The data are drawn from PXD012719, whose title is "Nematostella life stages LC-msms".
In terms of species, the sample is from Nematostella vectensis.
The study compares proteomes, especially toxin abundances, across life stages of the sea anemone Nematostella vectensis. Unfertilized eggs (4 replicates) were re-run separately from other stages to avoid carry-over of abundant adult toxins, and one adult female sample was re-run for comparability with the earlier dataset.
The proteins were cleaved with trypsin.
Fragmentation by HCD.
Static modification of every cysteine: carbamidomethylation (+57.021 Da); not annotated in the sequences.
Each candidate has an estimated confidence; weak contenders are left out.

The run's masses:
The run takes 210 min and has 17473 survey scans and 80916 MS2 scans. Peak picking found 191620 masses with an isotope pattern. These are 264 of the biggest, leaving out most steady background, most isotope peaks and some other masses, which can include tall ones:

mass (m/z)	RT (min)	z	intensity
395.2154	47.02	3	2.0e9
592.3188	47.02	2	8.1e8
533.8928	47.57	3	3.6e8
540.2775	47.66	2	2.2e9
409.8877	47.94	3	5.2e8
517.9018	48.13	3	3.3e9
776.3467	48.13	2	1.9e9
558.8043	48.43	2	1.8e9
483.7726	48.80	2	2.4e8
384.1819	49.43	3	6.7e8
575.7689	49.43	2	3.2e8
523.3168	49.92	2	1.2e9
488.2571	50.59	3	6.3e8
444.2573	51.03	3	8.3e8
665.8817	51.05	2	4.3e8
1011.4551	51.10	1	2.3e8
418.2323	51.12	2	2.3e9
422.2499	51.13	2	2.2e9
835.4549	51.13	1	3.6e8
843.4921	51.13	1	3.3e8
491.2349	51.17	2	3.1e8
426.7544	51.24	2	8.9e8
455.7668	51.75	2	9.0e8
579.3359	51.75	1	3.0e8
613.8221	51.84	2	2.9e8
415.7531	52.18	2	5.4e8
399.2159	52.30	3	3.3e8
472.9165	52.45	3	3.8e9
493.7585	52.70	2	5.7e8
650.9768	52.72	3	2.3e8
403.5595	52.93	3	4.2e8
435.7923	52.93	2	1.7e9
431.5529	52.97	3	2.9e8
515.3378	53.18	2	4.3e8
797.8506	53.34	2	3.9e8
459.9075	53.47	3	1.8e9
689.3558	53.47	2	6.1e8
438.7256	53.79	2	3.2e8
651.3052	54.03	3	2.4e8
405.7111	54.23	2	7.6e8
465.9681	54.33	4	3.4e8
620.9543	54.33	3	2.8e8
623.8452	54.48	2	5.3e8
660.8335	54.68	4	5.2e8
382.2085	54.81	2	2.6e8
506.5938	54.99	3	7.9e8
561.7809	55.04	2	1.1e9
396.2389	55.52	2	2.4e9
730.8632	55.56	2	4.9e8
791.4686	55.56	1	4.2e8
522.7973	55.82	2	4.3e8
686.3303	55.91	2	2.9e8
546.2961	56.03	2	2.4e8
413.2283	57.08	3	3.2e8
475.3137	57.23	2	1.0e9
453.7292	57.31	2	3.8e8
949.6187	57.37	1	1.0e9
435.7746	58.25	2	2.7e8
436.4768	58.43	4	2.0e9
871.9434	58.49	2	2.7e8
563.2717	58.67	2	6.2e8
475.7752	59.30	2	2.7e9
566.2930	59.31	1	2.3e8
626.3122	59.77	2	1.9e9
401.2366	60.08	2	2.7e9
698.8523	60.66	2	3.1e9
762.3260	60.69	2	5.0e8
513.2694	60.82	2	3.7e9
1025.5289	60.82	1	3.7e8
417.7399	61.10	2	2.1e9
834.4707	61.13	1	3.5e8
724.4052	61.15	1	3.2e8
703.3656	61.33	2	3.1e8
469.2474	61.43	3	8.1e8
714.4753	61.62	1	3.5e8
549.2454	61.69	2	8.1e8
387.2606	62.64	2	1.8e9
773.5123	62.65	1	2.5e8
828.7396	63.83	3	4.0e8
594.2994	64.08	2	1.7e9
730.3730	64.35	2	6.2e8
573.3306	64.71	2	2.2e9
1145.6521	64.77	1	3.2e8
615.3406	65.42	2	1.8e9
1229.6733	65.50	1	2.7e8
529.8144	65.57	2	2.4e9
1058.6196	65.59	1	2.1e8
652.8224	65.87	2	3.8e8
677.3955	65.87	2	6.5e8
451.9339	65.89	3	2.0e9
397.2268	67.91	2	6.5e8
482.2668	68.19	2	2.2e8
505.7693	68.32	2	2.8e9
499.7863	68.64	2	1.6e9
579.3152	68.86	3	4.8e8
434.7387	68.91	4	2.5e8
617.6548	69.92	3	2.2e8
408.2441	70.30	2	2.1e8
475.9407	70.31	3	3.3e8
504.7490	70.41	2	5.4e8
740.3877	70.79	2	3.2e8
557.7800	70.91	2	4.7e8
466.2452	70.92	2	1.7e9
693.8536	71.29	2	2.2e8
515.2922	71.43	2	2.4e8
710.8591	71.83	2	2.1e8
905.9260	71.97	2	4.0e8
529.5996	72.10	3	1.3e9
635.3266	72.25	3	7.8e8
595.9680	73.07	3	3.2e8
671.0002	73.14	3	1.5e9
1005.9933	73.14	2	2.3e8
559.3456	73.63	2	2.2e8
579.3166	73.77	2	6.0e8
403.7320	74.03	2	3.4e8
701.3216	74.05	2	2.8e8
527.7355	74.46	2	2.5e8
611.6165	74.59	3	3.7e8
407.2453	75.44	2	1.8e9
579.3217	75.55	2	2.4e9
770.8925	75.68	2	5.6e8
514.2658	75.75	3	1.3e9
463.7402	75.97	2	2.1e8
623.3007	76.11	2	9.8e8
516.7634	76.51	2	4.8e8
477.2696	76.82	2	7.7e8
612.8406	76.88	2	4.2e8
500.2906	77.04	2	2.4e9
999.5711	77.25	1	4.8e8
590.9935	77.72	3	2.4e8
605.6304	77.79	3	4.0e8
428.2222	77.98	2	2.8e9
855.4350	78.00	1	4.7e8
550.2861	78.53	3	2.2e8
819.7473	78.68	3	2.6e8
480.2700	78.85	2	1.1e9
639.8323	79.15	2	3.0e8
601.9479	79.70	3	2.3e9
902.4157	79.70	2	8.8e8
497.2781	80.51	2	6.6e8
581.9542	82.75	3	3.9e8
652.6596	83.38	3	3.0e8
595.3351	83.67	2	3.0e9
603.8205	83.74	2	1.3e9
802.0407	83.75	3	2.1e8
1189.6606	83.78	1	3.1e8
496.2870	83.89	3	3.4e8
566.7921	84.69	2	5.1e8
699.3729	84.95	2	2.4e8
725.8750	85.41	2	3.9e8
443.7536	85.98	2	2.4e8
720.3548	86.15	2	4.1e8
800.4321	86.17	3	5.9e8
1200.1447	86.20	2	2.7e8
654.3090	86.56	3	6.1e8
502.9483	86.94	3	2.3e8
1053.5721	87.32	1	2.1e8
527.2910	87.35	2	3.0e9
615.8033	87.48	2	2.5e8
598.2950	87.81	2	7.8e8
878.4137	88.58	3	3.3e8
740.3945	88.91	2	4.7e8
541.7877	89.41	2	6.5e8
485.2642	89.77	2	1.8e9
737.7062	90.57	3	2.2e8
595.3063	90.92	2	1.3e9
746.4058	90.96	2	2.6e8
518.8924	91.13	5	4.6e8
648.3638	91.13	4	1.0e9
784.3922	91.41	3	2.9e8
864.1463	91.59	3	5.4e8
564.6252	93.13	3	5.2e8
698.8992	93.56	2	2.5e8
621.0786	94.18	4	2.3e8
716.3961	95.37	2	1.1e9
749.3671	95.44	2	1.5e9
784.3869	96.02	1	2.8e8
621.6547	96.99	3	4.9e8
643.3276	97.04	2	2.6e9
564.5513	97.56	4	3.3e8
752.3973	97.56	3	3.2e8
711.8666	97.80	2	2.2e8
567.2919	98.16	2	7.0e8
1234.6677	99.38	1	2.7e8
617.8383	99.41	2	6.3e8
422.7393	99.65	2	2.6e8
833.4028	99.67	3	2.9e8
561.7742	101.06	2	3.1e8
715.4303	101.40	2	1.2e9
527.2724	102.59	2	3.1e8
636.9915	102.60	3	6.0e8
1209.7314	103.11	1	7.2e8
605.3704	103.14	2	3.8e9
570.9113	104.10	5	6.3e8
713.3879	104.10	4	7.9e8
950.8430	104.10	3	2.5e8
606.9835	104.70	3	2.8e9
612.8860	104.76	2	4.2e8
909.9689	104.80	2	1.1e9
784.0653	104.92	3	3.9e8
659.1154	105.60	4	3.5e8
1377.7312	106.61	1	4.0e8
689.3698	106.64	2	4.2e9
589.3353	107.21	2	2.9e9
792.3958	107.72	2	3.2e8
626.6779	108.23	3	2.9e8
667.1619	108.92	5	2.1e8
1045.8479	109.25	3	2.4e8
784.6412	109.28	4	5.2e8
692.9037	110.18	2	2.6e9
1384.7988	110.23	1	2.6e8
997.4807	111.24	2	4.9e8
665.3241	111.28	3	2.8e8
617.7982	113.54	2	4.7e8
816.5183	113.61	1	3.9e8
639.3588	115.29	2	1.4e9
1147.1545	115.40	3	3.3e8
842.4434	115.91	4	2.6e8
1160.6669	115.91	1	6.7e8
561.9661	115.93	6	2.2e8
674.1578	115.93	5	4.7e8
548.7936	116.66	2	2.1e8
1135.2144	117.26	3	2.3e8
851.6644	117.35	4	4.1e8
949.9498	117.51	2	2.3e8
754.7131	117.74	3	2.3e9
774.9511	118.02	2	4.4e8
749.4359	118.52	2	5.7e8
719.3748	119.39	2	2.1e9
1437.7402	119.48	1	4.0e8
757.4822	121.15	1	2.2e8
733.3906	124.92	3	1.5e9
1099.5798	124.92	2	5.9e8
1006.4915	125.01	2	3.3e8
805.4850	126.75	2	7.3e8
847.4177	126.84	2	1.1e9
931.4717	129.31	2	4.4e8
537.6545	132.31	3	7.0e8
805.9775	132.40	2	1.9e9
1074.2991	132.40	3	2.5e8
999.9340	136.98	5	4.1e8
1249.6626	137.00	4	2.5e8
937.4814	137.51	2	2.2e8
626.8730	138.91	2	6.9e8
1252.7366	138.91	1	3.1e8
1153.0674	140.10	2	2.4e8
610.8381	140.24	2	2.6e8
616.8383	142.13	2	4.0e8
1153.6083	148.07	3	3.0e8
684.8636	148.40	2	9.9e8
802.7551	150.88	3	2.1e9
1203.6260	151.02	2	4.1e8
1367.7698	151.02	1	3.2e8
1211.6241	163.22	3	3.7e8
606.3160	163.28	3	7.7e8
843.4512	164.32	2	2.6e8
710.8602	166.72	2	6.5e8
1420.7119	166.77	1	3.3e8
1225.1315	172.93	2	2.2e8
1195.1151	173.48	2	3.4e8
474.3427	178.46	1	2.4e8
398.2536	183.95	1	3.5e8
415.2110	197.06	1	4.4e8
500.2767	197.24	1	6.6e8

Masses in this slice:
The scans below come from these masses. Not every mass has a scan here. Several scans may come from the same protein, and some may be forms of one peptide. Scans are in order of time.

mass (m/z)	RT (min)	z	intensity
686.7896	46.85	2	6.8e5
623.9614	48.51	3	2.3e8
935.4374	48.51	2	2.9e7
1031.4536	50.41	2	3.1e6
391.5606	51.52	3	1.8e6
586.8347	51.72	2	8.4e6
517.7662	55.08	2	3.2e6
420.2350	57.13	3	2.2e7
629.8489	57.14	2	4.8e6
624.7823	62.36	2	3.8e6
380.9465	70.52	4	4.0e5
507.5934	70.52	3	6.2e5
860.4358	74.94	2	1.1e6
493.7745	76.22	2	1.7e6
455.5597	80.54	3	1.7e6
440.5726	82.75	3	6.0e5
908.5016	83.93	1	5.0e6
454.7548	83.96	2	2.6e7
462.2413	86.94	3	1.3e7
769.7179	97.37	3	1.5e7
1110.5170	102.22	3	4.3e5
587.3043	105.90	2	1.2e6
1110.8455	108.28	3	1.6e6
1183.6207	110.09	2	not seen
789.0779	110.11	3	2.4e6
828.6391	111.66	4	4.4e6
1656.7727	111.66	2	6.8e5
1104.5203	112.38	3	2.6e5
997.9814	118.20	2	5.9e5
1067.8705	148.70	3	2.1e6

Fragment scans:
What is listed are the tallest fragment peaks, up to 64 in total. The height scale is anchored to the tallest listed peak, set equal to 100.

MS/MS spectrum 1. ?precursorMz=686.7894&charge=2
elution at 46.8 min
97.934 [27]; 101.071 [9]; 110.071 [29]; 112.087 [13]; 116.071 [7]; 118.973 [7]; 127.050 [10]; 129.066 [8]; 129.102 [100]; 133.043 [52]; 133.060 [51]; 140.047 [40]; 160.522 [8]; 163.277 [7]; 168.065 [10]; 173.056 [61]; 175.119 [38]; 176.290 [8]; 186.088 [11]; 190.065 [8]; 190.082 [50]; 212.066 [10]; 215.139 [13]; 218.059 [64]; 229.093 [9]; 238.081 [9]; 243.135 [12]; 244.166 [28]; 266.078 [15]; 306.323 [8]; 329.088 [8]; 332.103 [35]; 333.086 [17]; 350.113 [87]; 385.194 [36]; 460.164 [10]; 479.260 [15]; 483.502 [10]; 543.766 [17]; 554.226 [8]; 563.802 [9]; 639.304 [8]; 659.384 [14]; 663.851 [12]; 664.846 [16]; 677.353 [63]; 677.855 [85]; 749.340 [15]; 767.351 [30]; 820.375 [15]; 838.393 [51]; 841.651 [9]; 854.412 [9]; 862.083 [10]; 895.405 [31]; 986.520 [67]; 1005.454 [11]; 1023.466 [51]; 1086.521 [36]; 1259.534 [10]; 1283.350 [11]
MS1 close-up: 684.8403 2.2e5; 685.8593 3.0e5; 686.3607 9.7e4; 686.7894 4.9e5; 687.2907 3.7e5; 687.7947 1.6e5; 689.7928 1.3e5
What each peak is: 133.06 y1 | 190.08 y2 | 350.11 y3 | 243.14 b2 | 479.26 b4 | 767.35 b6 | 838.39 b7 | 895.41 b8 | 1023.47 b9 | 173.06 y2-NH3 | 332.10 y3-H2O | 333.09 y3-NH3 | 460.16 y4-H2O | 749.34 b6-H2O | 820.38 b7-H2O | 1005.45 b9-H2O | 215.14 a2 | 101.07 immonium Q | 110.07 immonium H | 133.04 immonium C(cam)
What it could be:
1. EIVHCQAGQCGN, probability 99%
From: Tubulin beta chain (NEMVEDRAFT_v1g167737, A7S8I3)

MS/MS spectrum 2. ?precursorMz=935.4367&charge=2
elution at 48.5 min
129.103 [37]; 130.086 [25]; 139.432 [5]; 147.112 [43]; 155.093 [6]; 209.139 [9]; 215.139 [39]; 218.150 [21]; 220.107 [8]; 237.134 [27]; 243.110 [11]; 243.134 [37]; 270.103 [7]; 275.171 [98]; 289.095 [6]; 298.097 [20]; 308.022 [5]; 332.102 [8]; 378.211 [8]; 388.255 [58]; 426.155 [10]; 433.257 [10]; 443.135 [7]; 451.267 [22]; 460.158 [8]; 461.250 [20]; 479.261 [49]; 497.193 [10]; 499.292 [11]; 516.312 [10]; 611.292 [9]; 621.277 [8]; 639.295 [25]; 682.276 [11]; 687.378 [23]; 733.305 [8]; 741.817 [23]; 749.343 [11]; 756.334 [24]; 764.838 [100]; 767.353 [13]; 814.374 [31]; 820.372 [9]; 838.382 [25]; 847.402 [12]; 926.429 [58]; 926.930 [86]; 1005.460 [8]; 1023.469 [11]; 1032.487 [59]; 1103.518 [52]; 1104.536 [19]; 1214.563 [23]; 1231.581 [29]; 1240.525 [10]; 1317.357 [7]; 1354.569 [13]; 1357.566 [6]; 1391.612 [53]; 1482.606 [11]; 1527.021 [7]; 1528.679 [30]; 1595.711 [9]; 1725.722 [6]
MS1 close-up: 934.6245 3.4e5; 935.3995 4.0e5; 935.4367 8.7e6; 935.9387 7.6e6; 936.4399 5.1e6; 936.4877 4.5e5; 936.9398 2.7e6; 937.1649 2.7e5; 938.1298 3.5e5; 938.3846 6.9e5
Relative to scan 1, the neutral mass is about 497.29 Da heavier. Shared peaks include scan 1's b2, b4, b6, b7 and b9. Moved by the same mass: that scan's y2 to 687.38 (y7 here), y3 to 847.40 (y8 here).
What each peak is: 147.11 y1 | 218.15 y2 | 275.17 y3 | 388.26 y4 | 516.31 y5 | 687.38 y7 | 847.40 y8 | 1032.49 y10 | 1103.52 y11 | 1231.58 y12 | 1391.61 y13 | 1528.68 y14 | 764.84 y14^2+ | 814.37 y15^2+ | 243.13 b2 | 479.26 b4 | 639.30 b5 | 767.35 b6 | 838.38 b7 | 1023.47 b9 | 1240.53 b11 | 1354.57 b12 | 1482.61 b13 | 741.82 b13^2+ | 1595.71 b14 | 129.10 y1-H2O | 130.09 y1-NH3 | 499.29 y5-NH3 | 1214.56 y12-NH3 | 756.33 y14-NH3^2+ | 461.25 b4-H2O | 621.28 b5-H2O | 749.34 b6-H2O | 820.37 b7-H2O | 1005.46 b9-H2O | 733.31 b13-NH3^2+ | 215.14 a2 | 451.27 a4 | 611.29 a5 | 926.43 p-H2O^2+ | 926.93 p-NH3^2+ | 209.14 int. VH-CO | 237.13 int. VH | 243.11 int. NQ | 270.10 int. HC-CO | 289.10 int. CQ | 298.10 int. HC | 332.10 int. CGN | 426.16 int. HCQ | 460.16 int. QCGN | 497.19 int. HCQA
What it could be:
1. EIVHCQAGQCGNQIGAK, probability 99%
From: Tubulin beta chain (NEMVEDRAFT_v1g167737, A7S8I3)

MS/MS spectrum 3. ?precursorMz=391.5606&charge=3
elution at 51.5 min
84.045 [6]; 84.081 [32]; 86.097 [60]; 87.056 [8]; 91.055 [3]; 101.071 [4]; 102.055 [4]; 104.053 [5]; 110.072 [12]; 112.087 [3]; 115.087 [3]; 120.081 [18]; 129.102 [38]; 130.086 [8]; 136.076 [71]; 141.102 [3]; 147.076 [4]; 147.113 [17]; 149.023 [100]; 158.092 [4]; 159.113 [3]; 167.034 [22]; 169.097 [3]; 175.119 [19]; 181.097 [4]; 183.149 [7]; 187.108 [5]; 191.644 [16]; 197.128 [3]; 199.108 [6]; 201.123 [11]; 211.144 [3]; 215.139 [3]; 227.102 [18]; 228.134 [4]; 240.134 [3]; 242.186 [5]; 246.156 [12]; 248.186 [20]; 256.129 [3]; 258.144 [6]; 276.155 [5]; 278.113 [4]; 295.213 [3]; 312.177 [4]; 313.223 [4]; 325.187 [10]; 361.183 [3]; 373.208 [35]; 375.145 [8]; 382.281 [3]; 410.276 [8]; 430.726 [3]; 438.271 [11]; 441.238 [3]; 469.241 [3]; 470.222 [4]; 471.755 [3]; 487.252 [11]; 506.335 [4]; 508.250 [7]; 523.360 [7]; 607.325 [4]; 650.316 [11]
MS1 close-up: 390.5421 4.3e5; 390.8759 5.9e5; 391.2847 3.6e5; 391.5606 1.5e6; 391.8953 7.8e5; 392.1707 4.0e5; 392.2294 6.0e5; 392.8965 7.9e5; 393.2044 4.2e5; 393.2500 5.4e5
What each peak is: 147.11 y1 | 276.16 y2 | 373.21 y3 | 187.11 y3^2+ | 487.25 y4 | 650.32 y5 | 430.73 y7^2+ | 242.19 b2 | 313.22 b3 | 410.28 b4 | 523.36 b5 | 129.10 y1-H2O | 130.09 y1-NH3 | 258.14 y2-H2O | 469.24 y4-H2O | 470.22 y4-NH3 | 295.21 b3-H2O | 197.13 b4-NH3^2+ | 506.34 b5-NH3 | 382.28 a4 | 84.05 immonium E-H2O | 84.08 immonium K-NH3 | 86.10 immonium L/I | 87.06 immonium N | 102.06 immonium E | 136.08 immonium Y
What it could be:
1. LKAPIYNPEK, probability 99%
From: Fumarylacetoacetase-like C-terminal domain-containing protein (NEMVEDRAFT_v1g245160, A7SGM7)

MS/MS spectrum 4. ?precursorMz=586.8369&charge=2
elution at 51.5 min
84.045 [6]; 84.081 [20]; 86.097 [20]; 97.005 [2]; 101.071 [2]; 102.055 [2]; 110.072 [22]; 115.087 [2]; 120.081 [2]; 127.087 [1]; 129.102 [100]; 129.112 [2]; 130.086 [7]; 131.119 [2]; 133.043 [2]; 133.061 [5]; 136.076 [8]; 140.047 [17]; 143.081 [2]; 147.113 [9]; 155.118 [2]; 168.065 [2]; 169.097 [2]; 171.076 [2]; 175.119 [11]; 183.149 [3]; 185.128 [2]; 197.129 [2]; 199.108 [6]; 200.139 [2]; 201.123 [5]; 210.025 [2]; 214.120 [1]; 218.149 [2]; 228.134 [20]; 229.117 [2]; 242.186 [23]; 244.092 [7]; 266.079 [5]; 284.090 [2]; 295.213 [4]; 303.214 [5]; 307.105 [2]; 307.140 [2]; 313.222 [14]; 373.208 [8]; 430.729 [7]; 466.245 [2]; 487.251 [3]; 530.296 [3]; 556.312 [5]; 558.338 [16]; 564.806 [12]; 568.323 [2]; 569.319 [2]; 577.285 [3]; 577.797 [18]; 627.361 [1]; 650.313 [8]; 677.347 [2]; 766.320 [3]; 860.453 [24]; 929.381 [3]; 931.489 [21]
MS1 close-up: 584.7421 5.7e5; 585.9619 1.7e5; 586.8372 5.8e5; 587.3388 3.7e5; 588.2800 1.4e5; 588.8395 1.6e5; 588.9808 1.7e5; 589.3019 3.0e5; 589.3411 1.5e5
Same neutral mass as scan 3, at another charge and at about the same time. Shared peaks include that scan's b2, b3, y1, y3, y4, y5 and y7^2+.
What each peak is: 147.11 y1 | 373.21 y3 | 487.25 y4 | 650.31 y5 | 860.45 y7 | 430.73 y7^2+ | 931.49 y8 | 466.25 y8^2+ | 530.30 y9^2+ | 242.19 b2 | 313.22 b3 | 129.10 y1-H2O | 130.09 y1-NH3 | 295.21 b3-H2O | 84.05 immonium E-H2O | 84.08 immonium K-NH3 | 86.10 immonium L/I | 102.06 immonium E | 136.08 immonium Y
What it could be:
1. LKAPIYNPEK, probability 99%
From: Fumarylacetoacetase-like C-terminal domain-containing protein (NEMVEDRAFT_v1g245160, A7SGM7)

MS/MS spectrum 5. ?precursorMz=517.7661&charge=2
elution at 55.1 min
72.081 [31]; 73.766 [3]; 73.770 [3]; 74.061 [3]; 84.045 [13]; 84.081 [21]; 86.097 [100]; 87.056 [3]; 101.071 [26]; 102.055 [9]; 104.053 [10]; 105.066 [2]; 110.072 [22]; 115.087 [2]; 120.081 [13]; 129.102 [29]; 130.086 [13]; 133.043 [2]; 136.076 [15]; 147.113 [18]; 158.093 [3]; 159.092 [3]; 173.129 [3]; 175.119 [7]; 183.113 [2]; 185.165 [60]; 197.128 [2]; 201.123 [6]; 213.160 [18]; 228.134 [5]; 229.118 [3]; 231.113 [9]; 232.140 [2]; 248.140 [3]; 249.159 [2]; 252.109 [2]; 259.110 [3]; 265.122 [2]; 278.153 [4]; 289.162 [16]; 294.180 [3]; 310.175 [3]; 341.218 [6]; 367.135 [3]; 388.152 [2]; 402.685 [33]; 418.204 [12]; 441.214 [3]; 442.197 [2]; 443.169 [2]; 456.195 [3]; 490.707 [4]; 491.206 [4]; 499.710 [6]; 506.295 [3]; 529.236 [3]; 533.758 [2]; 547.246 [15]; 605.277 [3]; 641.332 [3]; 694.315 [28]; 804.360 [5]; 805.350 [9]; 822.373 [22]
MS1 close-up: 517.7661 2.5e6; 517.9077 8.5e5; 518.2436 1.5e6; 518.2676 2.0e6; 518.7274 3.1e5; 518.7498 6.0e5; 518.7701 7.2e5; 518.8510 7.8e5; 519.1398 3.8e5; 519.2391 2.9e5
What each peak is: 175.12 y1 | 232.14 y2 | 289.16 y3 | 418.20 y4 | 547.25 y5 | 694.32 y6 | 822.37 y7 | 213.16 b2 | 341.22 b3 | 158.09 y1-NH3 | 529.24 y5-H2O | 265.12 y5-H2O^2+ | 804.36 y7-H2O | 805.35 y7-NH3 | 402.69 y7-H2O^2+ | 185.17 a2 | 228.13 int. VQ | 72.08 immonium V | 84.05 immonium E-H2O | 86.10 immonium L/I | 101.07 immonium Q | 102.06 immonium E | 120.08 immonium F
What it could be:
1. LVQFEEGGR, probability 99%
From: Fumarylacetoacetase-like C-terminal domain-containing protein (NEMVEDRAFT_v1g245160, A7SGM7)

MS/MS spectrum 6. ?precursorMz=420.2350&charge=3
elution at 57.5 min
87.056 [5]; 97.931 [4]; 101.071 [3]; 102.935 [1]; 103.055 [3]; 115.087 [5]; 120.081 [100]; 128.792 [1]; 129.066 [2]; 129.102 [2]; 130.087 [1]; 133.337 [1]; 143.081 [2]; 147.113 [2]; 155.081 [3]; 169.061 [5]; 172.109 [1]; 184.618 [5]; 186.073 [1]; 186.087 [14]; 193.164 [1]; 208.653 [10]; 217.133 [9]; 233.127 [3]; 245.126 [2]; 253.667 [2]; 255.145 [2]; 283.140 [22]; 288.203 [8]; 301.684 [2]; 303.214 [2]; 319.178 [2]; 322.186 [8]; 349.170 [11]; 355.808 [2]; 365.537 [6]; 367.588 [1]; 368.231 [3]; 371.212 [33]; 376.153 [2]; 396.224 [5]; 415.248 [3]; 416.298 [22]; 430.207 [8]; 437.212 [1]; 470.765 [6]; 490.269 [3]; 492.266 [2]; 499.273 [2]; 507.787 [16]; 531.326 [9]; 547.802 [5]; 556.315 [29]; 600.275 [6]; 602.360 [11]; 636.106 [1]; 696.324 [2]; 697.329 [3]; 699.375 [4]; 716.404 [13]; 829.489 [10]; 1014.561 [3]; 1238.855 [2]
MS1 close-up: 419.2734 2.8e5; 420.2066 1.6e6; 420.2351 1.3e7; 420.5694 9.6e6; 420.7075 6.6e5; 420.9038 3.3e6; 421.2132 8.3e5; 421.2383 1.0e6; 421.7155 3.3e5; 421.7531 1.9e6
What each peak is: 147.11 y1 | 303.21 y2 | 416.30 y3 | 208.65 y3^2+ | 531.33 y4 | 602.36 y5 | 301.68 y5^2+ | 716.40 y6 | 829.49 y7 | 415.25 y7^2+ | 1014.56 y9 | 507.79 y9^2+ | 556.32 y10^2+ | 371.21 y10^3+ | 245.13 b2 | 430.21 b4 | 129.10 y1-H2O | 130.09 y1-NH3 | 699.38 y6-NH3 | 470.77 y8-NH3^2+ | 499.27 y9-NH3^2+ | 547.80 y10-NH3^2+ | 217.13 a2 | 155.08 int. PG | 186.09 int. GQ | 283.14 int. PGQ | 396.22 int. PGQL | 87.06 immonium N | 101.07 immonium Q | 120.08 immonium F
What it could be:
1. FPGQLNADLRK, probability 99%
From: Tubulin beta chain (NEMVEDRAFT_v1g167737, A7S8I3)

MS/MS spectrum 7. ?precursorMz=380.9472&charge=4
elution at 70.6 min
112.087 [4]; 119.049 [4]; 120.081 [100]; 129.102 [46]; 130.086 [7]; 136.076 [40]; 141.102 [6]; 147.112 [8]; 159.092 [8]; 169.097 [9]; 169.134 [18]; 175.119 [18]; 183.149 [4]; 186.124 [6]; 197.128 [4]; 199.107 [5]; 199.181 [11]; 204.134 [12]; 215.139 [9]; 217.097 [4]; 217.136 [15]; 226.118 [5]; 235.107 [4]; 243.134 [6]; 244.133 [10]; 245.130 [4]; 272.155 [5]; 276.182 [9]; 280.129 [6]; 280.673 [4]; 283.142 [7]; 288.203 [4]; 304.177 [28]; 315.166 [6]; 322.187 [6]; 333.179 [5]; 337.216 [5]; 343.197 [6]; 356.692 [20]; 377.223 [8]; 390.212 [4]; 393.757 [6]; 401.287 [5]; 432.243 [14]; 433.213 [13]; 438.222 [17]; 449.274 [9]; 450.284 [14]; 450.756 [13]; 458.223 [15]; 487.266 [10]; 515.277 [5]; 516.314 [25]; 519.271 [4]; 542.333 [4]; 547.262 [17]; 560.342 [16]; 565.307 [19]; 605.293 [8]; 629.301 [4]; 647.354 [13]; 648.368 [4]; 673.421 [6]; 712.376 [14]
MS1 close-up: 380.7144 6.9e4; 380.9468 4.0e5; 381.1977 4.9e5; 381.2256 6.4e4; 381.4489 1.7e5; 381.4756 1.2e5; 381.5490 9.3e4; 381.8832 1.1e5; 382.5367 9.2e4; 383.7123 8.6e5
What each peak is: 175.12 y1 | 322.19 y2 | 450.28 y3 | 565.31 y4 | 712.38 y5 | 356.69 y5^2+ | 438.22 y6^2+ | 304.18 b2 | 433.21 b3 | 547.26 b4 | 629.30 b5-NH3 | 276.18 a2 | 112.09 immonium R-NH3 | 120.08 immonium F | 136.08 immonium Y
What it could be:
1. RFENVYFDKFR, probability 99%
From: acetate--CoA ligase (NEMVEDRAFT_v1g184779, A7S2B4)

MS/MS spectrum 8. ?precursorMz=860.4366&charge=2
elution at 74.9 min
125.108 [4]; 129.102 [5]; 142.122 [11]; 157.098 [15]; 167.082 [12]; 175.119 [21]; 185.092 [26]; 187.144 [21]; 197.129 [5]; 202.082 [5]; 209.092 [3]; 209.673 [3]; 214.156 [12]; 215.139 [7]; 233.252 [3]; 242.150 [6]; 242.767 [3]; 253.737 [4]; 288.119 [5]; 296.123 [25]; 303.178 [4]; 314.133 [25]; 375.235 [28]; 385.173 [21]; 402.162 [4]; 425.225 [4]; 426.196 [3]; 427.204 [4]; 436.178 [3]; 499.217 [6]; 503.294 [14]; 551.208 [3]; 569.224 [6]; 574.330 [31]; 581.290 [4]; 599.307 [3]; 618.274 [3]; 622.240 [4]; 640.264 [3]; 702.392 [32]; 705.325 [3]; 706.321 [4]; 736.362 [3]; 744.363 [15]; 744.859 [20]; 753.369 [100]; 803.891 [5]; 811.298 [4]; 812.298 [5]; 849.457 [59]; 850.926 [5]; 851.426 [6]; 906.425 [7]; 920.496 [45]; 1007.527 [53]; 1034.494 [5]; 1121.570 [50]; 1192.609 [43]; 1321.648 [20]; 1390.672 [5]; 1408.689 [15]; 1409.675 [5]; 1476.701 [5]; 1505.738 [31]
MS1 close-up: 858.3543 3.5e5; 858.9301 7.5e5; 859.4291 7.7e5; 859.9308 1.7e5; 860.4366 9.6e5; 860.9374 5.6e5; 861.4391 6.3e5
What each peak is: 175.12 y1 | 375.24 y3 | 503.29 y4 | 574.33 y5 | 702.39 y6 | 849.46 y7 | 920.50 y8 | 1007.53 y9 | 1121.57 y10 | 1192.61 y11 | 1321.65 y12 | 1408.69 y13 | 1505.74 y14 | 753.37 y14^2+ | 803.89 y15^2+ | 215.14 b2 | 599.31 b6 | 1390.67 y13-H2O | 744.36 y14-H2O^2+ | 744.86 y14-NH3^2+ | 197.13 b2-H2O | 581.29 b6-H2O | 187.14 a2 | 851.43 p-H2O^2+ | 157.10 int. PS-CO | 167.08 int. PS-H2O | 185.09 int. PS | 202.08 int. NS | 288.12 int. SEA | 296.12 int. PSE-H2O | 314.13 int. PSE | 385.17 int. PSEA | 402.16 int. SEAN | 499.22 int. PSEAN
What it could be:
1. LTPSEANSAFQAQSLR, probability 99%
From: Uncharacterized protein (NEMVEDRAFT_v1g233333, A7SL41)

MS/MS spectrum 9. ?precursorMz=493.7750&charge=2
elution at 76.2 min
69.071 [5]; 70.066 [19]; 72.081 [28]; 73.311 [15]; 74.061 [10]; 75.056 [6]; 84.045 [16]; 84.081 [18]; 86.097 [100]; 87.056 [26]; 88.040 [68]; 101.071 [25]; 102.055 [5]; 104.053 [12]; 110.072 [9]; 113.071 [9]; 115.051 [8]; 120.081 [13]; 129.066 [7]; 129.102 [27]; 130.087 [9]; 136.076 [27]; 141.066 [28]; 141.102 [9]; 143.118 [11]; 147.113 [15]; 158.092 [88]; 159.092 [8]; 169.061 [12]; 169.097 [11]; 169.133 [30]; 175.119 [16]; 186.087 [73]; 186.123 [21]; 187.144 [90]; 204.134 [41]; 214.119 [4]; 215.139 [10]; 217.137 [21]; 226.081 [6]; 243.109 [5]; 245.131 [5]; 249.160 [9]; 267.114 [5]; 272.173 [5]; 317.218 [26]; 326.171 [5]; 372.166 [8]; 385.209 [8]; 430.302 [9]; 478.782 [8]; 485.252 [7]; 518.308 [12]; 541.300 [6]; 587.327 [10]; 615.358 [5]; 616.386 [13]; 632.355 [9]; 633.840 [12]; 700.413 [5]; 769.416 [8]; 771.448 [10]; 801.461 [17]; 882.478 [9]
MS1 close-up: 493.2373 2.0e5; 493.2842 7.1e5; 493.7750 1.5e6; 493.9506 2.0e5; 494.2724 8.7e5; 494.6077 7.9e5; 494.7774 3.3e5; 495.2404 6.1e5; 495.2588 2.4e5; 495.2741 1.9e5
What each peak is: 147.11 y1 | 204.13 y2 | 317.22 y3 | 430.30 y4 | 616.39 y5 | 801.46 y7 | 186.09 b2 | 243.11 b3 | 129.10 y1-H2O | 130.09 y1-NH3 | 186.12 y2-H2O | 169.06 b2-NH3 | 226.08 b3-NH3 | 87.06 a1 | 158.09 a2 | 372.17 int. GQW | 485.25 int. GQWL | 84.05 immonium Q-NH3 | 84.08 immonium K-NH3 | 86.10 immonium L/I | 101.07 immonium Q | 159.09 immonium W
What it could be:
1. NAGQWLLGK, probability 99%
From: Fumarylacetoacetase-like C-terminal domain-containing protein (NEMVEDRAFT_v1g245160, A7SGM7)

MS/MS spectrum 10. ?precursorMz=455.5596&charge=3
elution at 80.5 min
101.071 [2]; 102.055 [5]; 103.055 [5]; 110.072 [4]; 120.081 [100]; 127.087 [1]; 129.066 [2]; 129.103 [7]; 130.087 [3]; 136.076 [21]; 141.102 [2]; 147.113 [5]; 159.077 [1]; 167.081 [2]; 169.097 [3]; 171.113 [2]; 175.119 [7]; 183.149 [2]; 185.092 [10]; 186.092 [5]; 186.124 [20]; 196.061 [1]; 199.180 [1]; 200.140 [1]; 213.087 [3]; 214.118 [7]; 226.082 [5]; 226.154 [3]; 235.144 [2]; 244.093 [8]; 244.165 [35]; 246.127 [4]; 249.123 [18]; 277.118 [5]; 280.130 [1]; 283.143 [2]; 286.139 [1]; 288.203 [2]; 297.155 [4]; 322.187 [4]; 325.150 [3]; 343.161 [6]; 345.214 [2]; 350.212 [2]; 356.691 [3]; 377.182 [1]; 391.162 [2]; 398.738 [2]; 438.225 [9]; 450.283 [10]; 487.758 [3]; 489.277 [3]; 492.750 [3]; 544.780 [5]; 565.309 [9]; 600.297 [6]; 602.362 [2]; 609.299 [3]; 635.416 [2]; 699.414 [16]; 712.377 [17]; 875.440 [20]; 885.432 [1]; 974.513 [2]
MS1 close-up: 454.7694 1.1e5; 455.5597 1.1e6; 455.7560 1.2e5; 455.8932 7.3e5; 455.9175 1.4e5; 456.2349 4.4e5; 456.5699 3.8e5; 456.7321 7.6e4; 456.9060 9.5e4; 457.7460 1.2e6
Relative to scan 7, the neutral mass is about 156.10 Da lighter. The peaks in common include that scan's y1, y2, y3, y4, y5, y5^2+ and y6^2+. Moved by the same mass: scan 7's b3 to 277.12 (b2 here), b4 to 391.16 (b3 here).
What each peak is: 175.12 y1 | 322.19 y2 | 450.28 y3 | 565.31 y4 | 712.38 y5 | 356.69 y5^2+ | 875.44 y6 | 438.23 y6^2+ | 974.51 y7 | 487.76 y7^2+ | 544.78 y8^2+ | 609.30 y9^2+ | 277.12 b2 | 391.16 b3 | 600.30 y9-H2O^2+ | 249.12 a2 | 186.12 int. NV-CO | 214.12 int. NV | 226.08 int. EN-H2O | 244.09 int. EN | 325.15 int. ENV-H2O | 343.16 int. ENV | 377.18 int. NVY | 102.06 immonium E | 120.08 immonium F | 136.08 immonium Y
What it could be:
1. FENVYFDKFR, probability 99%
From: acetate--CoA ligase (NEMVEDRAFT_v1g184779, A7S2B4)

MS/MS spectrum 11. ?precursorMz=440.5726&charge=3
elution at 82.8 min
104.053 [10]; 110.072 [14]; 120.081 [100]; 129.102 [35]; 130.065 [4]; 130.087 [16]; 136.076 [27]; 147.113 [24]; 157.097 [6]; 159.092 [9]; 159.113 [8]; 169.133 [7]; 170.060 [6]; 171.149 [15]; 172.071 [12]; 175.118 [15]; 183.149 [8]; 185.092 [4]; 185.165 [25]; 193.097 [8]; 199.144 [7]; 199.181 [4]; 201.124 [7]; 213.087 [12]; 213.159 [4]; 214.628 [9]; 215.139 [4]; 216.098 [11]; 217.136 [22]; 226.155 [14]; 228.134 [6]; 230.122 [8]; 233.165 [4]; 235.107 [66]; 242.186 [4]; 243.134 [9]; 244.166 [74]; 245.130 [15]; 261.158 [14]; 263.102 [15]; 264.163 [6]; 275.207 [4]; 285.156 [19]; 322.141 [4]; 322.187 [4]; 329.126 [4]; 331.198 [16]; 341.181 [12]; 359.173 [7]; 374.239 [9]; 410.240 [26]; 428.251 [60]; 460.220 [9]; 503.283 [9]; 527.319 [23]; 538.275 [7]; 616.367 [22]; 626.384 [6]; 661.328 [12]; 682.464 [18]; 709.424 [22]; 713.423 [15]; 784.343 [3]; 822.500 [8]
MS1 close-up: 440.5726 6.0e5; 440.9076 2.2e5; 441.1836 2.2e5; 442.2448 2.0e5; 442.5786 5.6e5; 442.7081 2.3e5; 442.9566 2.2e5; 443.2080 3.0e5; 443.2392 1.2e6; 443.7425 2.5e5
What each peak is: 147.11 y1 | 244.17 y2 | 331.20 y3 | 428.25 y4 | 214.63 y4^2+ | 527.32 y5 | 264.16 y5^2+ | 626.38 y6 | 713.42 y7 | 245.13 b2 | 359.17 b3 | 460.22 b4 | 129.10 y1-H2O | 130.09 y1-NH3 | 226.16 y2-H2O | 157.10 y3-H2O^2+ | 410.24 y4-H2O | 217.14 a2 | 171.15 int. VV-CO | 185.09 int. PS | 199.14 int. VV | 216.10 int. NT | 235.11 int. FS | 104.05 immonium M | 120.08 immonium F
What it could be:
1. IMNTFSVVPSPK, probability 99%
From: Tubulin beta chain (NEMVEDRAFT_v1g167737, A7S8I3)

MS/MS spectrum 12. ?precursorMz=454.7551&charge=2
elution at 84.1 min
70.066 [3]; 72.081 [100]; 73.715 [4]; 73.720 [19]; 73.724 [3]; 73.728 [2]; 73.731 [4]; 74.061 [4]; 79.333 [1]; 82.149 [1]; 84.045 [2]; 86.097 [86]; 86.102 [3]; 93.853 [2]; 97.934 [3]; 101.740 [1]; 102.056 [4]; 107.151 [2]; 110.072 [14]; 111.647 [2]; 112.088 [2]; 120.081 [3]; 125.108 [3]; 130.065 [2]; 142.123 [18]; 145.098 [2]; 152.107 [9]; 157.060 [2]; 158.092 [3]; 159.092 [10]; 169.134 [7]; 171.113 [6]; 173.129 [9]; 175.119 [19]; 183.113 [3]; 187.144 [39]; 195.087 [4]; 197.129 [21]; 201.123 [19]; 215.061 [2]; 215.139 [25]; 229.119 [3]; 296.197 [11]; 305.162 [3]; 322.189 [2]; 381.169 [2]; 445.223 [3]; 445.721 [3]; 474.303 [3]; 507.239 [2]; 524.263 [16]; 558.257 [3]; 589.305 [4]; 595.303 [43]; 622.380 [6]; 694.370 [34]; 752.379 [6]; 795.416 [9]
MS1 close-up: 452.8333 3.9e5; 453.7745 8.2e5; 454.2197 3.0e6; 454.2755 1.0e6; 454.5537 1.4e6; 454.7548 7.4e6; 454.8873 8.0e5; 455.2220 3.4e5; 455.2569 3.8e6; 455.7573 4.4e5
What each peak is: 175.12 y1 | 322.19 y2 | 524.26 y4 | 595.30 y5 | 694.37 y6 | 795.42 y7 | 215.14 b2 | 158.09 y1-NH3 | 305.16 y2-NH3 | 507.24 y4-NH3 | 197.13 b2-H2O | 296.20 b3-H2O | 187.14 a2 | 171.11 int. VA | 173.13 int. TV-CO | 183.11 int. TV-H2O | 201.12 int. TV | 72.08 immonium V | 74.06 immonium T | 86.10 immonium L/I | 112.09 immonium R-NH3 | 120.08 immonium F
What it could be:
1. LTVAAMFR, probability 99%
From: Tubulin beta chain (NEMVEDRAFT_v1g167737, A7S8I3)

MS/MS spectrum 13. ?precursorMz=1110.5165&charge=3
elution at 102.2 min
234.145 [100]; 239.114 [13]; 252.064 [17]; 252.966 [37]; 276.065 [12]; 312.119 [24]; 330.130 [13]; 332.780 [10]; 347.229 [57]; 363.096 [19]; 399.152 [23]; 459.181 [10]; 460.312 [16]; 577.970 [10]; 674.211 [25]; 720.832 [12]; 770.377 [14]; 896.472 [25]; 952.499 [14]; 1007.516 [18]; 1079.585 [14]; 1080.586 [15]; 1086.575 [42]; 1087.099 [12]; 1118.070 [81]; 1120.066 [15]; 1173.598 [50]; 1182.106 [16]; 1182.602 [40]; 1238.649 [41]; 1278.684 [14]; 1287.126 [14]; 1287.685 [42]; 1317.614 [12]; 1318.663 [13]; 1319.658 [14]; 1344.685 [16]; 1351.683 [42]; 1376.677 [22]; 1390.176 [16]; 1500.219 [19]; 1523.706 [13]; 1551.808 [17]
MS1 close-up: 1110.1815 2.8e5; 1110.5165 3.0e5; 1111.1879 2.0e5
What each peak is: 234.15 y2 | 347.23 y3 | 460.31 y4 | 1079.59 y11 | 1351.68 y15 | 1551.81 y17 | 1118.07 y23^2+ | 1182.11 y24^2+ | 1238.65 y25^2+ | 1318.66 y26^2+ | 330.13 b3 | 1287.69 y15-CH4SO | 1007.52 y21-NH3^2+ | 1173.60 y24-NH3^2+ | 312.12 b3-H2O | 399.15 b4-H2O | 674.21 b6-H2O | 239.11 int. TH | 276.07 int. CD | 363.10 int. SCD | 1080.59 y11 isotope | 1182.60 y24^2+ isotope
What it could be:
1. EAESCDCIQGFQLTHSLGGGTGSGM[Oxidation]GTLLISK with an M+2 precursor, probability 45%
2. EAESCDCLQGFQLTHSLGGGTGSGM[Oxidation]GTLLISK with an M+2 precursor, probability 45%
From: Tubulin beta chain (NEMVEDRAFT_v1g167737, A7S8I3)

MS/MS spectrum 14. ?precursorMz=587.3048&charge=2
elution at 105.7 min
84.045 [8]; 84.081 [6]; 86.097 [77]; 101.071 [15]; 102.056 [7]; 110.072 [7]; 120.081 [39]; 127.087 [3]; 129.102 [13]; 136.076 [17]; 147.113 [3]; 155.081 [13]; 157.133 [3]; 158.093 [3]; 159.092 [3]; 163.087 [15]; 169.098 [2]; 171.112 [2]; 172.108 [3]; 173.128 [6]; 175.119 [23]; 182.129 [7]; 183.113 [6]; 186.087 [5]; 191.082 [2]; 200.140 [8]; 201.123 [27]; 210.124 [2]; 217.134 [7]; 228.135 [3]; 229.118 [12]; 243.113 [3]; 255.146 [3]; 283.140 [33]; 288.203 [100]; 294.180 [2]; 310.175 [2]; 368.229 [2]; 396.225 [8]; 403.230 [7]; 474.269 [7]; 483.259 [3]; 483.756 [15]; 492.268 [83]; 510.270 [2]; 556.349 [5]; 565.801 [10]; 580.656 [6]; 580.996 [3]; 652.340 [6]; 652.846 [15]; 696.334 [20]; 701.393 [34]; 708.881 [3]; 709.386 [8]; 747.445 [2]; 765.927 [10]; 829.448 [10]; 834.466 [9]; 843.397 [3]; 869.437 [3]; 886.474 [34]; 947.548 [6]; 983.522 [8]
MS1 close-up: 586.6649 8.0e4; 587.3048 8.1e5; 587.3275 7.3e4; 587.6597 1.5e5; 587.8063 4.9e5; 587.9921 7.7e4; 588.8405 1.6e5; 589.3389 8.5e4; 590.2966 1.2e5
What each peak is: 175.12 y1 | 288.20 y2 | 403.23 y3 | 474.27 y4 | 701.39 y6 | 829.45 y7 | 886.47 y8 | 983.52 y9 | 492.27 y9^2+ | 191.08 b1 | 158.09 y1-NH3 | 483.26 y9-H2O^2+ | 483.76 y9-NH3^2+ | 163.09 a1 | 127.09 int. PG-CO | 155.08 int. PG | 186.09 int. GQ | 200.14 int. LN-CO | 201.12 int. DL-CO | 228.14 int. LN | 229.12 int. DL | 283.14 int. PGQ | 396.23 int. PGQL | 510.27 int. PGQLN | 84.05 immonium Q-NH3 | 86.10 immonium L/I | 101.07 immonium Q | 120.08 immonium F
What it could be:
1. [Carbamyl]-FPGQLNADLR, probability 90%
From: Tubulin beta chain (NEMVEDRAFT_v1g167737, A7S8I3)

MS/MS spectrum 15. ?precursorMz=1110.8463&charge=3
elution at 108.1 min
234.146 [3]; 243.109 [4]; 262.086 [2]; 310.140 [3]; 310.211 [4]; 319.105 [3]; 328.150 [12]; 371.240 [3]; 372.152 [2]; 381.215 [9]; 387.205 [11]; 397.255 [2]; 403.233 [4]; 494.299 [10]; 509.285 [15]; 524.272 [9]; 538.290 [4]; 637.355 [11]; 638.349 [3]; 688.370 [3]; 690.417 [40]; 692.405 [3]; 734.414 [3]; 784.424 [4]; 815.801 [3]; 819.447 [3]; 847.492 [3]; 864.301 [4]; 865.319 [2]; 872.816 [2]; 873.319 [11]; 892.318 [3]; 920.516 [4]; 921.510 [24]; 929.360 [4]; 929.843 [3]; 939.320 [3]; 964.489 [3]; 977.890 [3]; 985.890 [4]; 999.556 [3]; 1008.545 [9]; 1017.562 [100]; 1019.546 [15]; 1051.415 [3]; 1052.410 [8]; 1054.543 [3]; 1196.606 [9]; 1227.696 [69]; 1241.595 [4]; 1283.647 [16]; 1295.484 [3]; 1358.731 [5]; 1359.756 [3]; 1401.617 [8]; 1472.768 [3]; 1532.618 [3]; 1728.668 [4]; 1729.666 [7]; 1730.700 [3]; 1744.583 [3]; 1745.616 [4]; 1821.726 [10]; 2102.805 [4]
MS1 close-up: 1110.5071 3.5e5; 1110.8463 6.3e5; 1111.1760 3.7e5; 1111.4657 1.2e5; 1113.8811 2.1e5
What each peak is: 234.15 y2 | 381.22 y3 | 494.30 y4 | 690.42 y6 | 819.45 y7 | 920.52 y8 | 1017.56 y9 | 509.29 y9^2+ | 1227.70 y11 | 1358.73 y12 | 1472.77 y13 | 387.21 b3 | 1728.67 b14 | 985.89 b16^2+ | 1051.42 b17^2+ | 999.56 y9-H2O | 243.11 int. QN | 262.09 int. CT | 310.14 int. PTE-H2O | 310.21 int. PVI | 319.11 int. CTG | 328.15 int. PTE | 372.15 int. EQN | 524.27 int. PTEPV | 538.29 int. PIPTE | 637.36 int. PTEPVI | 1729.67 b14 isotope
What it could be:
1. IICTGMNYADHCYEQNMPIPTEPVIFSK with an M+2 precursor, probability 85%
From: Fumarylacetoacetase-like C-terminal domain-containing protein (NEMVEDRAFT_v1g245160, A7SGM7)

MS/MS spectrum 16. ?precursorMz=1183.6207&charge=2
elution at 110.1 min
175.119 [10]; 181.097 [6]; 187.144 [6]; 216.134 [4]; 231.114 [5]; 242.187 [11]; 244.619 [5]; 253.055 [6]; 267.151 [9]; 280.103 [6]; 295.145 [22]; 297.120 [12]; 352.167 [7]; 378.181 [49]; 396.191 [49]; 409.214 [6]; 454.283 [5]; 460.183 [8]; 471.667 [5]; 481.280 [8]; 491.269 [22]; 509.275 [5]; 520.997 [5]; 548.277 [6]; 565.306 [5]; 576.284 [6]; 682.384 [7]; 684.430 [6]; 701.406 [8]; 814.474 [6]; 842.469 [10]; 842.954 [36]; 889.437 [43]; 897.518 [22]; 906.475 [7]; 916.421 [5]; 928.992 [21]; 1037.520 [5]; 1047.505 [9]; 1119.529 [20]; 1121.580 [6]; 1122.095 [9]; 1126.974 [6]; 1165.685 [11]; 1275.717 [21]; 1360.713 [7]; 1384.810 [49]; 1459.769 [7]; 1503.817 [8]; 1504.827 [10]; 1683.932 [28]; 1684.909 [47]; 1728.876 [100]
What each peak is: 175.12 y1 | 889.44 y8 | 1047.51 y10 | 1360.71 y13 | 1459.77 y14 | 1728.88 y17 | 928.99 y18^2+ | 295.15 b2 | 396.19 b3 | 509.28 b4 | 906.48 b8 | 378.18 b3-H2O | 491.27 b4-H2O | 267.15 a2 | 481.28 a4 | 242.19 int. IK
What it could be:
1. FFTIKPGDVVITGTPPGVGCFR with an M+1 precursor, probability 90%
From: Fumarylacetoacetase-like C-terminal domain-containing protein (NEMVEDRAFT_v1g245160, A7SGM7)

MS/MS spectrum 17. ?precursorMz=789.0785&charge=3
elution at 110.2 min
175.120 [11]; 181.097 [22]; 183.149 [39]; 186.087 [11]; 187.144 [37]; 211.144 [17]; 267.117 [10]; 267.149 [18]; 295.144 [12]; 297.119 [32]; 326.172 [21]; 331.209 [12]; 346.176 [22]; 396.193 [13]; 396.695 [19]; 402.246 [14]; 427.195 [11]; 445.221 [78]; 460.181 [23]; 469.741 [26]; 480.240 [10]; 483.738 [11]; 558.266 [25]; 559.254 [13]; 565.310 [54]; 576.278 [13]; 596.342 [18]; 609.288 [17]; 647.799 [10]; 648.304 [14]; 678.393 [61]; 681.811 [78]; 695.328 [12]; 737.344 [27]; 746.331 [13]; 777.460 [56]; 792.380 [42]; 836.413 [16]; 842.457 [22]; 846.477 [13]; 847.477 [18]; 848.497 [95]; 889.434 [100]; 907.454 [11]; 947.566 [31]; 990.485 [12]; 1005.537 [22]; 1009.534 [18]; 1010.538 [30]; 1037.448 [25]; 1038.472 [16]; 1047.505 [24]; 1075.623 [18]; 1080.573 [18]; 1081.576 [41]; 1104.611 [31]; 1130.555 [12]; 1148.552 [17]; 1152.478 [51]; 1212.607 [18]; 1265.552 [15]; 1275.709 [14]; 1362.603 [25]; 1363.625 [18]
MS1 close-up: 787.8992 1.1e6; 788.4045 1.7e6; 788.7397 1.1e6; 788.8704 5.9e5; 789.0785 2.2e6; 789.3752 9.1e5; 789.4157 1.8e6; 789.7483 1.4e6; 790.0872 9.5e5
What each peak is: 175.12 y1 | 695.33 y6 | 792.38 y7 | 396.70 y7^2+ | 889.43 y8 | 445.22 y8^2+ | 990.49 y9 | 1047.51 y10 | 1148.55 y11 | 295.14 b2 | 396.19 b3 | 1005.54 b9 | 1104.61 b10 | 267.15 a2
What it could be:
1. FFTIKPGDVVITGTPPGVGCFR, probability 90%
From: Fumarylacetoacetase-like C-terminal domain-containing protein (NEMVEDRAFT_v1g245160, A7SGM7)

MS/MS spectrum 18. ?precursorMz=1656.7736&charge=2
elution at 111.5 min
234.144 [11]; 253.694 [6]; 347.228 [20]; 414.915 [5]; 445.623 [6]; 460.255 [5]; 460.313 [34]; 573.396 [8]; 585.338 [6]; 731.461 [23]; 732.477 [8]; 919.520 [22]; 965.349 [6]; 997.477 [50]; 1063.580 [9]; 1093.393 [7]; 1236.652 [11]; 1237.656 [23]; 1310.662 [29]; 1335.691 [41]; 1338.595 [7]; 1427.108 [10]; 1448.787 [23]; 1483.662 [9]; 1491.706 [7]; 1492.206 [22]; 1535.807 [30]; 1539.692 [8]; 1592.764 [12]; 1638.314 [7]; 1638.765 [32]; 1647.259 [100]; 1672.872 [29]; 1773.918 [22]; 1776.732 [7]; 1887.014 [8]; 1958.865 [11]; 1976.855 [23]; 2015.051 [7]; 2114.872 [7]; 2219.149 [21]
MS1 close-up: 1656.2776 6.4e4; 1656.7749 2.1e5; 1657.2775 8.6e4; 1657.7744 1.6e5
What each peak is: 234.14 y2 | 347.23 y3 | 460.31 y4 | 573.40 y5 | 731.46 y7 | 919.52 y9 | 1063.58 y11 | 1335.69 y15 | 1448.79 y16 | 1535.81 y17 | 1672.87 y18 | 1773.92 y19 | 1887.01 y20 | 2015.05 y21 | 2219.15 y23 | 1310.66 y26^2+ | 1491.71 y29^2+ | 1093.39 b9 | 1776.73 b15 | 1976.86 b17 | 1539.69 b30^2+ | 1647.26 p-H2O^2+ | 1492.21 y29^2+ isotope
What it could be:
1. EAESCDCIQGFQLTHSLGGGTGSGMGTLLISK with an M+1 precursor, probability 50%
2. EAESCDCLQGFQLTHSLGGGTGSGMGTLLISK with an M+1 precursor, probability 50%
From: Tubulin beta chain (NEMVEDRAFT_v1g167737, A7S8I3)

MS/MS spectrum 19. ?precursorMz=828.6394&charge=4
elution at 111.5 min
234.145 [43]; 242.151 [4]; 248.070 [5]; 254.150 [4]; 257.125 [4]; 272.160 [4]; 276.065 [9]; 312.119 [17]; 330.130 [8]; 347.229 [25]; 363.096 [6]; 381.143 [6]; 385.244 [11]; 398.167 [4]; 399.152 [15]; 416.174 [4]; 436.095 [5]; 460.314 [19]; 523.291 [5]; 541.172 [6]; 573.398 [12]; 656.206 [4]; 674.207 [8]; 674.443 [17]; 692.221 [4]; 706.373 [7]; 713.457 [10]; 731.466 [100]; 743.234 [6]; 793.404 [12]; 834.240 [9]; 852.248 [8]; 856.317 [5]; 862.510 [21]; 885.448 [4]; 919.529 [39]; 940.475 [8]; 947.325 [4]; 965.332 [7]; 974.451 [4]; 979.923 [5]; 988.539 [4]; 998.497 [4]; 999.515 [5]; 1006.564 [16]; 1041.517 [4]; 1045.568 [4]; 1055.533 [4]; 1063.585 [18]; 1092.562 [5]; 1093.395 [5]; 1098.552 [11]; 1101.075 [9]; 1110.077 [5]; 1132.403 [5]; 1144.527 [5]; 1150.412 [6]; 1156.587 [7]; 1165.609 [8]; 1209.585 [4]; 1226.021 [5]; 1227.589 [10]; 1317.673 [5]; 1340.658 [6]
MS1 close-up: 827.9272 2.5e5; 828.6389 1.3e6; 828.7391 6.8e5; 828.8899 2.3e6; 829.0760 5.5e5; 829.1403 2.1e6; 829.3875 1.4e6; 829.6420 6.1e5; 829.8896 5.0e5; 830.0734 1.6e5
What each peak is: 234.15 y2 | 347.23 y3 | 460.31 y4 | 573.40 y5 | 674.44 y6 | 731.47 y7 | 862.51 y8 | 919.53 y9 | 1006.56 y10 | 1063.59 y11 | 1110.08 y23^2+ | 330.13 b3 | 692.22 b6 | 852.25 b7 | 965.33 b8 | 1093.40 b9 | 1150.41 b10 | 713.46 y7-H2O | 1045.57 y11-H2O | 523.29 y11-H2O^2+ | 1317.67 y15-H2O | 999.52 y21-NH3^2+ | 1101.08 y23-H2O^2+ | 312.12 b3-H2O | 399.15 b4-H2O | 674.21 b6-H2O | 834.24 b7-H2O | 947.33 b8-H2O | 1132.40 b10-H2O | 979.92 b17-H2O^2+ | 242.15 int. IQ | 248.07 int. SC | 254.15 int. GTL-H2O | 272.16 int. GTL | 276.07 int. CD | 363.10 int. SCD | 385.24 int. GTLL | 436.10 int. CDC
What it could be:
1. EAESCDCIQGFQLTHSLGGGTGSGMGTLLISK, probability 50%
2. EAESCDCLQGFQLTHSLGGGTGSGMGTLLISK, probability 50%
From: Tubulin beta chain (NEMVEDRAFT_v1g167737, A7S8I3)

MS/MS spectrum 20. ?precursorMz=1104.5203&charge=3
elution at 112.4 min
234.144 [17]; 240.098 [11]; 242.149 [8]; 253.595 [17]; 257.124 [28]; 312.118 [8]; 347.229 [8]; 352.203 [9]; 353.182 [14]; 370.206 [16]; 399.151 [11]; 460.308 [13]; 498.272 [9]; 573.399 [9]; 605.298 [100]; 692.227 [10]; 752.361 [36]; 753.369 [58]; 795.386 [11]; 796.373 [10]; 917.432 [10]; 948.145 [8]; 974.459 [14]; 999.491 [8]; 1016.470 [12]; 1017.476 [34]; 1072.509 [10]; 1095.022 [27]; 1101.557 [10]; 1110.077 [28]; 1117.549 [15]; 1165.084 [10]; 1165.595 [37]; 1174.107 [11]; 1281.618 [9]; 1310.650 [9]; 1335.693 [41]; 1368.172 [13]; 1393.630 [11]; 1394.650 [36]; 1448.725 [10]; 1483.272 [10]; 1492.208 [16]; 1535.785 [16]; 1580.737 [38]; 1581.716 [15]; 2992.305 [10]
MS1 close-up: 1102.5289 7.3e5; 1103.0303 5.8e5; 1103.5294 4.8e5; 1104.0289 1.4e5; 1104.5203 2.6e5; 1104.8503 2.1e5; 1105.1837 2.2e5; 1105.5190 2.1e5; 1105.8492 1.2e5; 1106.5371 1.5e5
What each peak is: 234.14 y2 | 347.23 y3 | 460.31 y4 | 573.40 y5 | 1335.69 y15 | 1535.79 y17 | 1110.08 y23^2+ | 1174.11 y24^2+ | 1310.65 y26^2+ | 1368.17 y27^2+ | 692.23 b6 | 1101.56 y23-NH3^2+ | 1165.08 y24-H2O^2+ | 1165.60 y24-NH3^2+ | 312.12 b3-H2O | 399.15 b4-H2O
What it could be:
1. EAESCDCIQGFQLTHSLGGGTGSGMGTLLISK, probability 45%
2. EAESCDCLQGFQLTHSLGGGTGSGMGTLLISK, probability 45%
From: Tubulin beta chain (NEMVEDRAFT_v1g167737, A7S8I3)

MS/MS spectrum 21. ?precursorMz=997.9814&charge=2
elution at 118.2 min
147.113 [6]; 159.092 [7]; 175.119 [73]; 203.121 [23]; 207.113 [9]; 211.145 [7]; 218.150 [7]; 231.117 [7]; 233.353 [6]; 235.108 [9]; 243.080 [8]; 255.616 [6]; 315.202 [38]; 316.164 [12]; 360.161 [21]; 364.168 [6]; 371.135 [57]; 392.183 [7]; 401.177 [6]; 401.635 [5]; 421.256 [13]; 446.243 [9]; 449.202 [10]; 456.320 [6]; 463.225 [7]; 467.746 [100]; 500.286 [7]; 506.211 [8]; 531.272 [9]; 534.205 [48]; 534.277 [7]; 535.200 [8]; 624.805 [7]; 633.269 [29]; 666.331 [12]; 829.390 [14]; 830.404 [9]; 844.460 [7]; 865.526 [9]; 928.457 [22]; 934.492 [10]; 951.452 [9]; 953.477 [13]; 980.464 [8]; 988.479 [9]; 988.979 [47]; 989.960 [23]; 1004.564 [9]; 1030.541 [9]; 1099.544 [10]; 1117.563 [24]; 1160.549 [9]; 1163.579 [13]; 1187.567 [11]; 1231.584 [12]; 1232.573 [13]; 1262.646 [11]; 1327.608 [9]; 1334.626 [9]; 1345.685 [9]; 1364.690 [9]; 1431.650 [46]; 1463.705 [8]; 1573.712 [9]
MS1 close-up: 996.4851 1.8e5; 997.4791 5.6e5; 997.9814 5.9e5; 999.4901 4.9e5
What each peak is: none made
What it could be: no reliable match

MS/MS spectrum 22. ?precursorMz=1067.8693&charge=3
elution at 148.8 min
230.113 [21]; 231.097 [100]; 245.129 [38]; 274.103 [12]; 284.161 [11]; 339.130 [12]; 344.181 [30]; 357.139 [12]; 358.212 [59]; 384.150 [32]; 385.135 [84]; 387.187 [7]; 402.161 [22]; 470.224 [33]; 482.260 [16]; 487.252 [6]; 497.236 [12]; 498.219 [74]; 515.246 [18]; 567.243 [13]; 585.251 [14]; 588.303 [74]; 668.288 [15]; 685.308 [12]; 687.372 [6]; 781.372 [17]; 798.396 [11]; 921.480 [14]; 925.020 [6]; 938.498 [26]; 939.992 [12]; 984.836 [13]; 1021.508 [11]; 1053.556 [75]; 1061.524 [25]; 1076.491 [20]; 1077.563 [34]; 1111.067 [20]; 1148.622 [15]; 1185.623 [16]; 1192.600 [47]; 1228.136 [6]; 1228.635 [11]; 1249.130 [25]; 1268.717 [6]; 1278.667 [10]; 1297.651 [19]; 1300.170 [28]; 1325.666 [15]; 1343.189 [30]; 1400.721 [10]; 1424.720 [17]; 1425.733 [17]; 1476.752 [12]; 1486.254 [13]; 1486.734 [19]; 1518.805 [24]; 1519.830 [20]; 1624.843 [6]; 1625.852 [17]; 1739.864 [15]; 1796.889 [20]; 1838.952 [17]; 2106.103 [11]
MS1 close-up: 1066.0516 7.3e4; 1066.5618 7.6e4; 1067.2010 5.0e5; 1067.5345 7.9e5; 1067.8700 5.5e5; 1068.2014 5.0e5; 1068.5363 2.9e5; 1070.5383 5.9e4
What each peak is: 231.10 y2 | 344.18 y3 | 588.30 y5 | 687.37 y6 | 921.48 y8 | 1148.62 y10 | 1424.72 y12 | 1624.84 y14 | 1739.86 y15 | 1838.95 y16 | 2106.10 y19 | 1053.56 y19^2+ | 1111.07 y20^2+ | 1192.60 y21^2+ | 1249.13 y22^2+ | 1343.19 y24^2+ | 230.11 b2 | 402.16 b4 | 515.25 b5 | 384.15 b4-H2O | 385.14 b4-NH3 | 497.24 b5-H2O | 498.22 b5-NH3 | 585.25 b6-NH3 | 685.31 b7-H2O | 798.40 b8-H2O | 1076.49 b10-H2O | 1297.65 b24-H2O^2+ | 1476.75 b27-NH3^2+ | 487.25 a5 | 1061.52 p-NH3^3+ | 245.13 int. PF | 274.10 int. TGD | 358.21 int. PFL | 387.19 int. TGDL | 482.26 int. PAVVD | 1425.73 y12 isotope | 1625.85 y14 isotope
What it could be:
1. QTGDLSTIYDPAVVDSLFEARPHVPFLPD with an M+2 precursor, probability 99%
From: acetate--CoA ligase (NEMVEDRAFT_v1g184779, A7S2B4)

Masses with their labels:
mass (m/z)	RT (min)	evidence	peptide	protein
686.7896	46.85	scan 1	EIVHCQAGQCGN	Tubulin beta chain (A7S8I3)
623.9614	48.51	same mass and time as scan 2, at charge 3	EIVHCQAGQCGNQIGAK	Tubulin beta chain (A7S8I3)
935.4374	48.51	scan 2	EIVHCQAGQCGNQIGAK	Tubulin beta chain (A7S8I3)
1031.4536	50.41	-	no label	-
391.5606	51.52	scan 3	LKAPIYNPEK	Fumarylacetoacetase-like C-terminal domain-containing protein (A7SGM7)
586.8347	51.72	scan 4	LKAPIYNPEK	Fumarylacetoacetase-like C-terminal domain-containing protein (A7SGM7)
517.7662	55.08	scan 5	LVQFEEGGR	Fumarylacetoacetase-like C-terminal domain-containing protein (A7SGM7)
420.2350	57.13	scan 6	FPGQLNADLRK	Tubulin beta chain (A7S8I3)
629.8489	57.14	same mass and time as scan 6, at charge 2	FPGQLNADLRK	Tubulin beta chain (A7S8I3)
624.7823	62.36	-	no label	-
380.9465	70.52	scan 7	RFENVYFDKFR	acetate--CoA ligase (A7S2B4)
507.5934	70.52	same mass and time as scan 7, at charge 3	RFENVYFDKFR	acetate--CoA ligase (A7S2B4)
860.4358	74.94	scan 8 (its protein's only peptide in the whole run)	LTPSEANSAFQAQSLR	Uncharacterized protein (A7SL41) (rests on one peptide)
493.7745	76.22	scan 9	NAGQWLLGK	Fumarylacetoacetase-like C-terminal domain-containing protein (A7SGM7)
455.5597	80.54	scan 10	FENVYFDKFR	acetate--CoA ligase (A7S2B4)
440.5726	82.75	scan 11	IMNTFSVVPSPK	Tubulin beta chain (A7S8I3)
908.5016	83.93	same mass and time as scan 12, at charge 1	LTVAAMFR	Tubulin beta chain (A7S8I3)
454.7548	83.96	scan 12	LTVAAMFR	Tubulin beta chain (A7S8I3)
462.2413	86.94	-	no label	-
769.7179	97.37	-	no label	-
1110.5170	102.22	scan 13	EAESCDCIQGFQLTHSLGGGTGSGM[Oxidation]GTLLISK with an M+2 precursor (I or L uncertain)	Tubulin beta chain (A7S8I3)
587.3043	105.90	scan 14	[Carbamyl]-FPGQLNADLR	Tubulin beta chain (A7S8I3)
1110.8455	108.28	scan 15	IICTGMNYADHCYEQNMPIPTEPVIFSK with an M+2 precursor	Fumarylacetoacetase-like C-terminal domain-containing protein (A7SGM7)
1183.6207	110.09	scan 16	FFTIKPGDVVITGTPPGVGCFR with an M+1 precursor	Fumarylacetoacetase-like C-terminal domain-containing protein (A7SGM7)
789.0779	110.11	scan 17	FFTIKPGDVVITGTPPGVGCFR	Fumarylacetoacetase-like C-terminal domain-containing protein (A7SGM7)
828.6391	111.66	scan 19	EAESCDCIQGFQLTHSLGGGTGSGMGTLLISK (I or L uncertain)	Tubulin beta chain (A7S8I3)
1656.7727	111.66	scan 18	EAESCDCIQGFQLTHSLGGGTGSGMGTLLISK with an M+1 precursor (I or L uncertain)	Tubulin beta chain (A7S8I3)
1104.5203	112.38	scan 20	EAESCDCIQGFQLTHSLGGGTGSGMGTLLISK (I or L uncertain)	Tubulin beta chain (A7S8I3)
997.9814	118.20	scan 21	no label	-
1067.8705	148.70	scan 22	QTGDLSTIYDPAVVDSLFEARPHVPFLPD with an M+2 precursor	acetate--CoA ligase (A7S2B4)

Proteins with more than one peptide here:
- Scans 1, 2, 6, 11, 12, 13, 14, 18, 19 and 20: 7 peptides of Tubulin beta chain (NEMVEDRAFT_v1g167737, A7S8I3). These scans cover residues 3-19, 123-154, 163-174, 242-252 and 311-318 of its 446 residues.
- Scans 3, 4, 5, 9, 15, 16 and 17: 5 peptides of Fumarylacetoacetase-like C-terminal domain-containing protein (NEMVEDRAFT_v1g245160, A7SGM7). These scans cover residues 3-11, 70-107, 173-181 and 251-272 of its 299 residues.
- Scans 7, 10 and 22: 3 peptides of acetate--CoA ligase (NEMVEDRAFT_v1g184779, A7S2B4). These scans cover residues 521-531 and 662-690 of its 690 residues.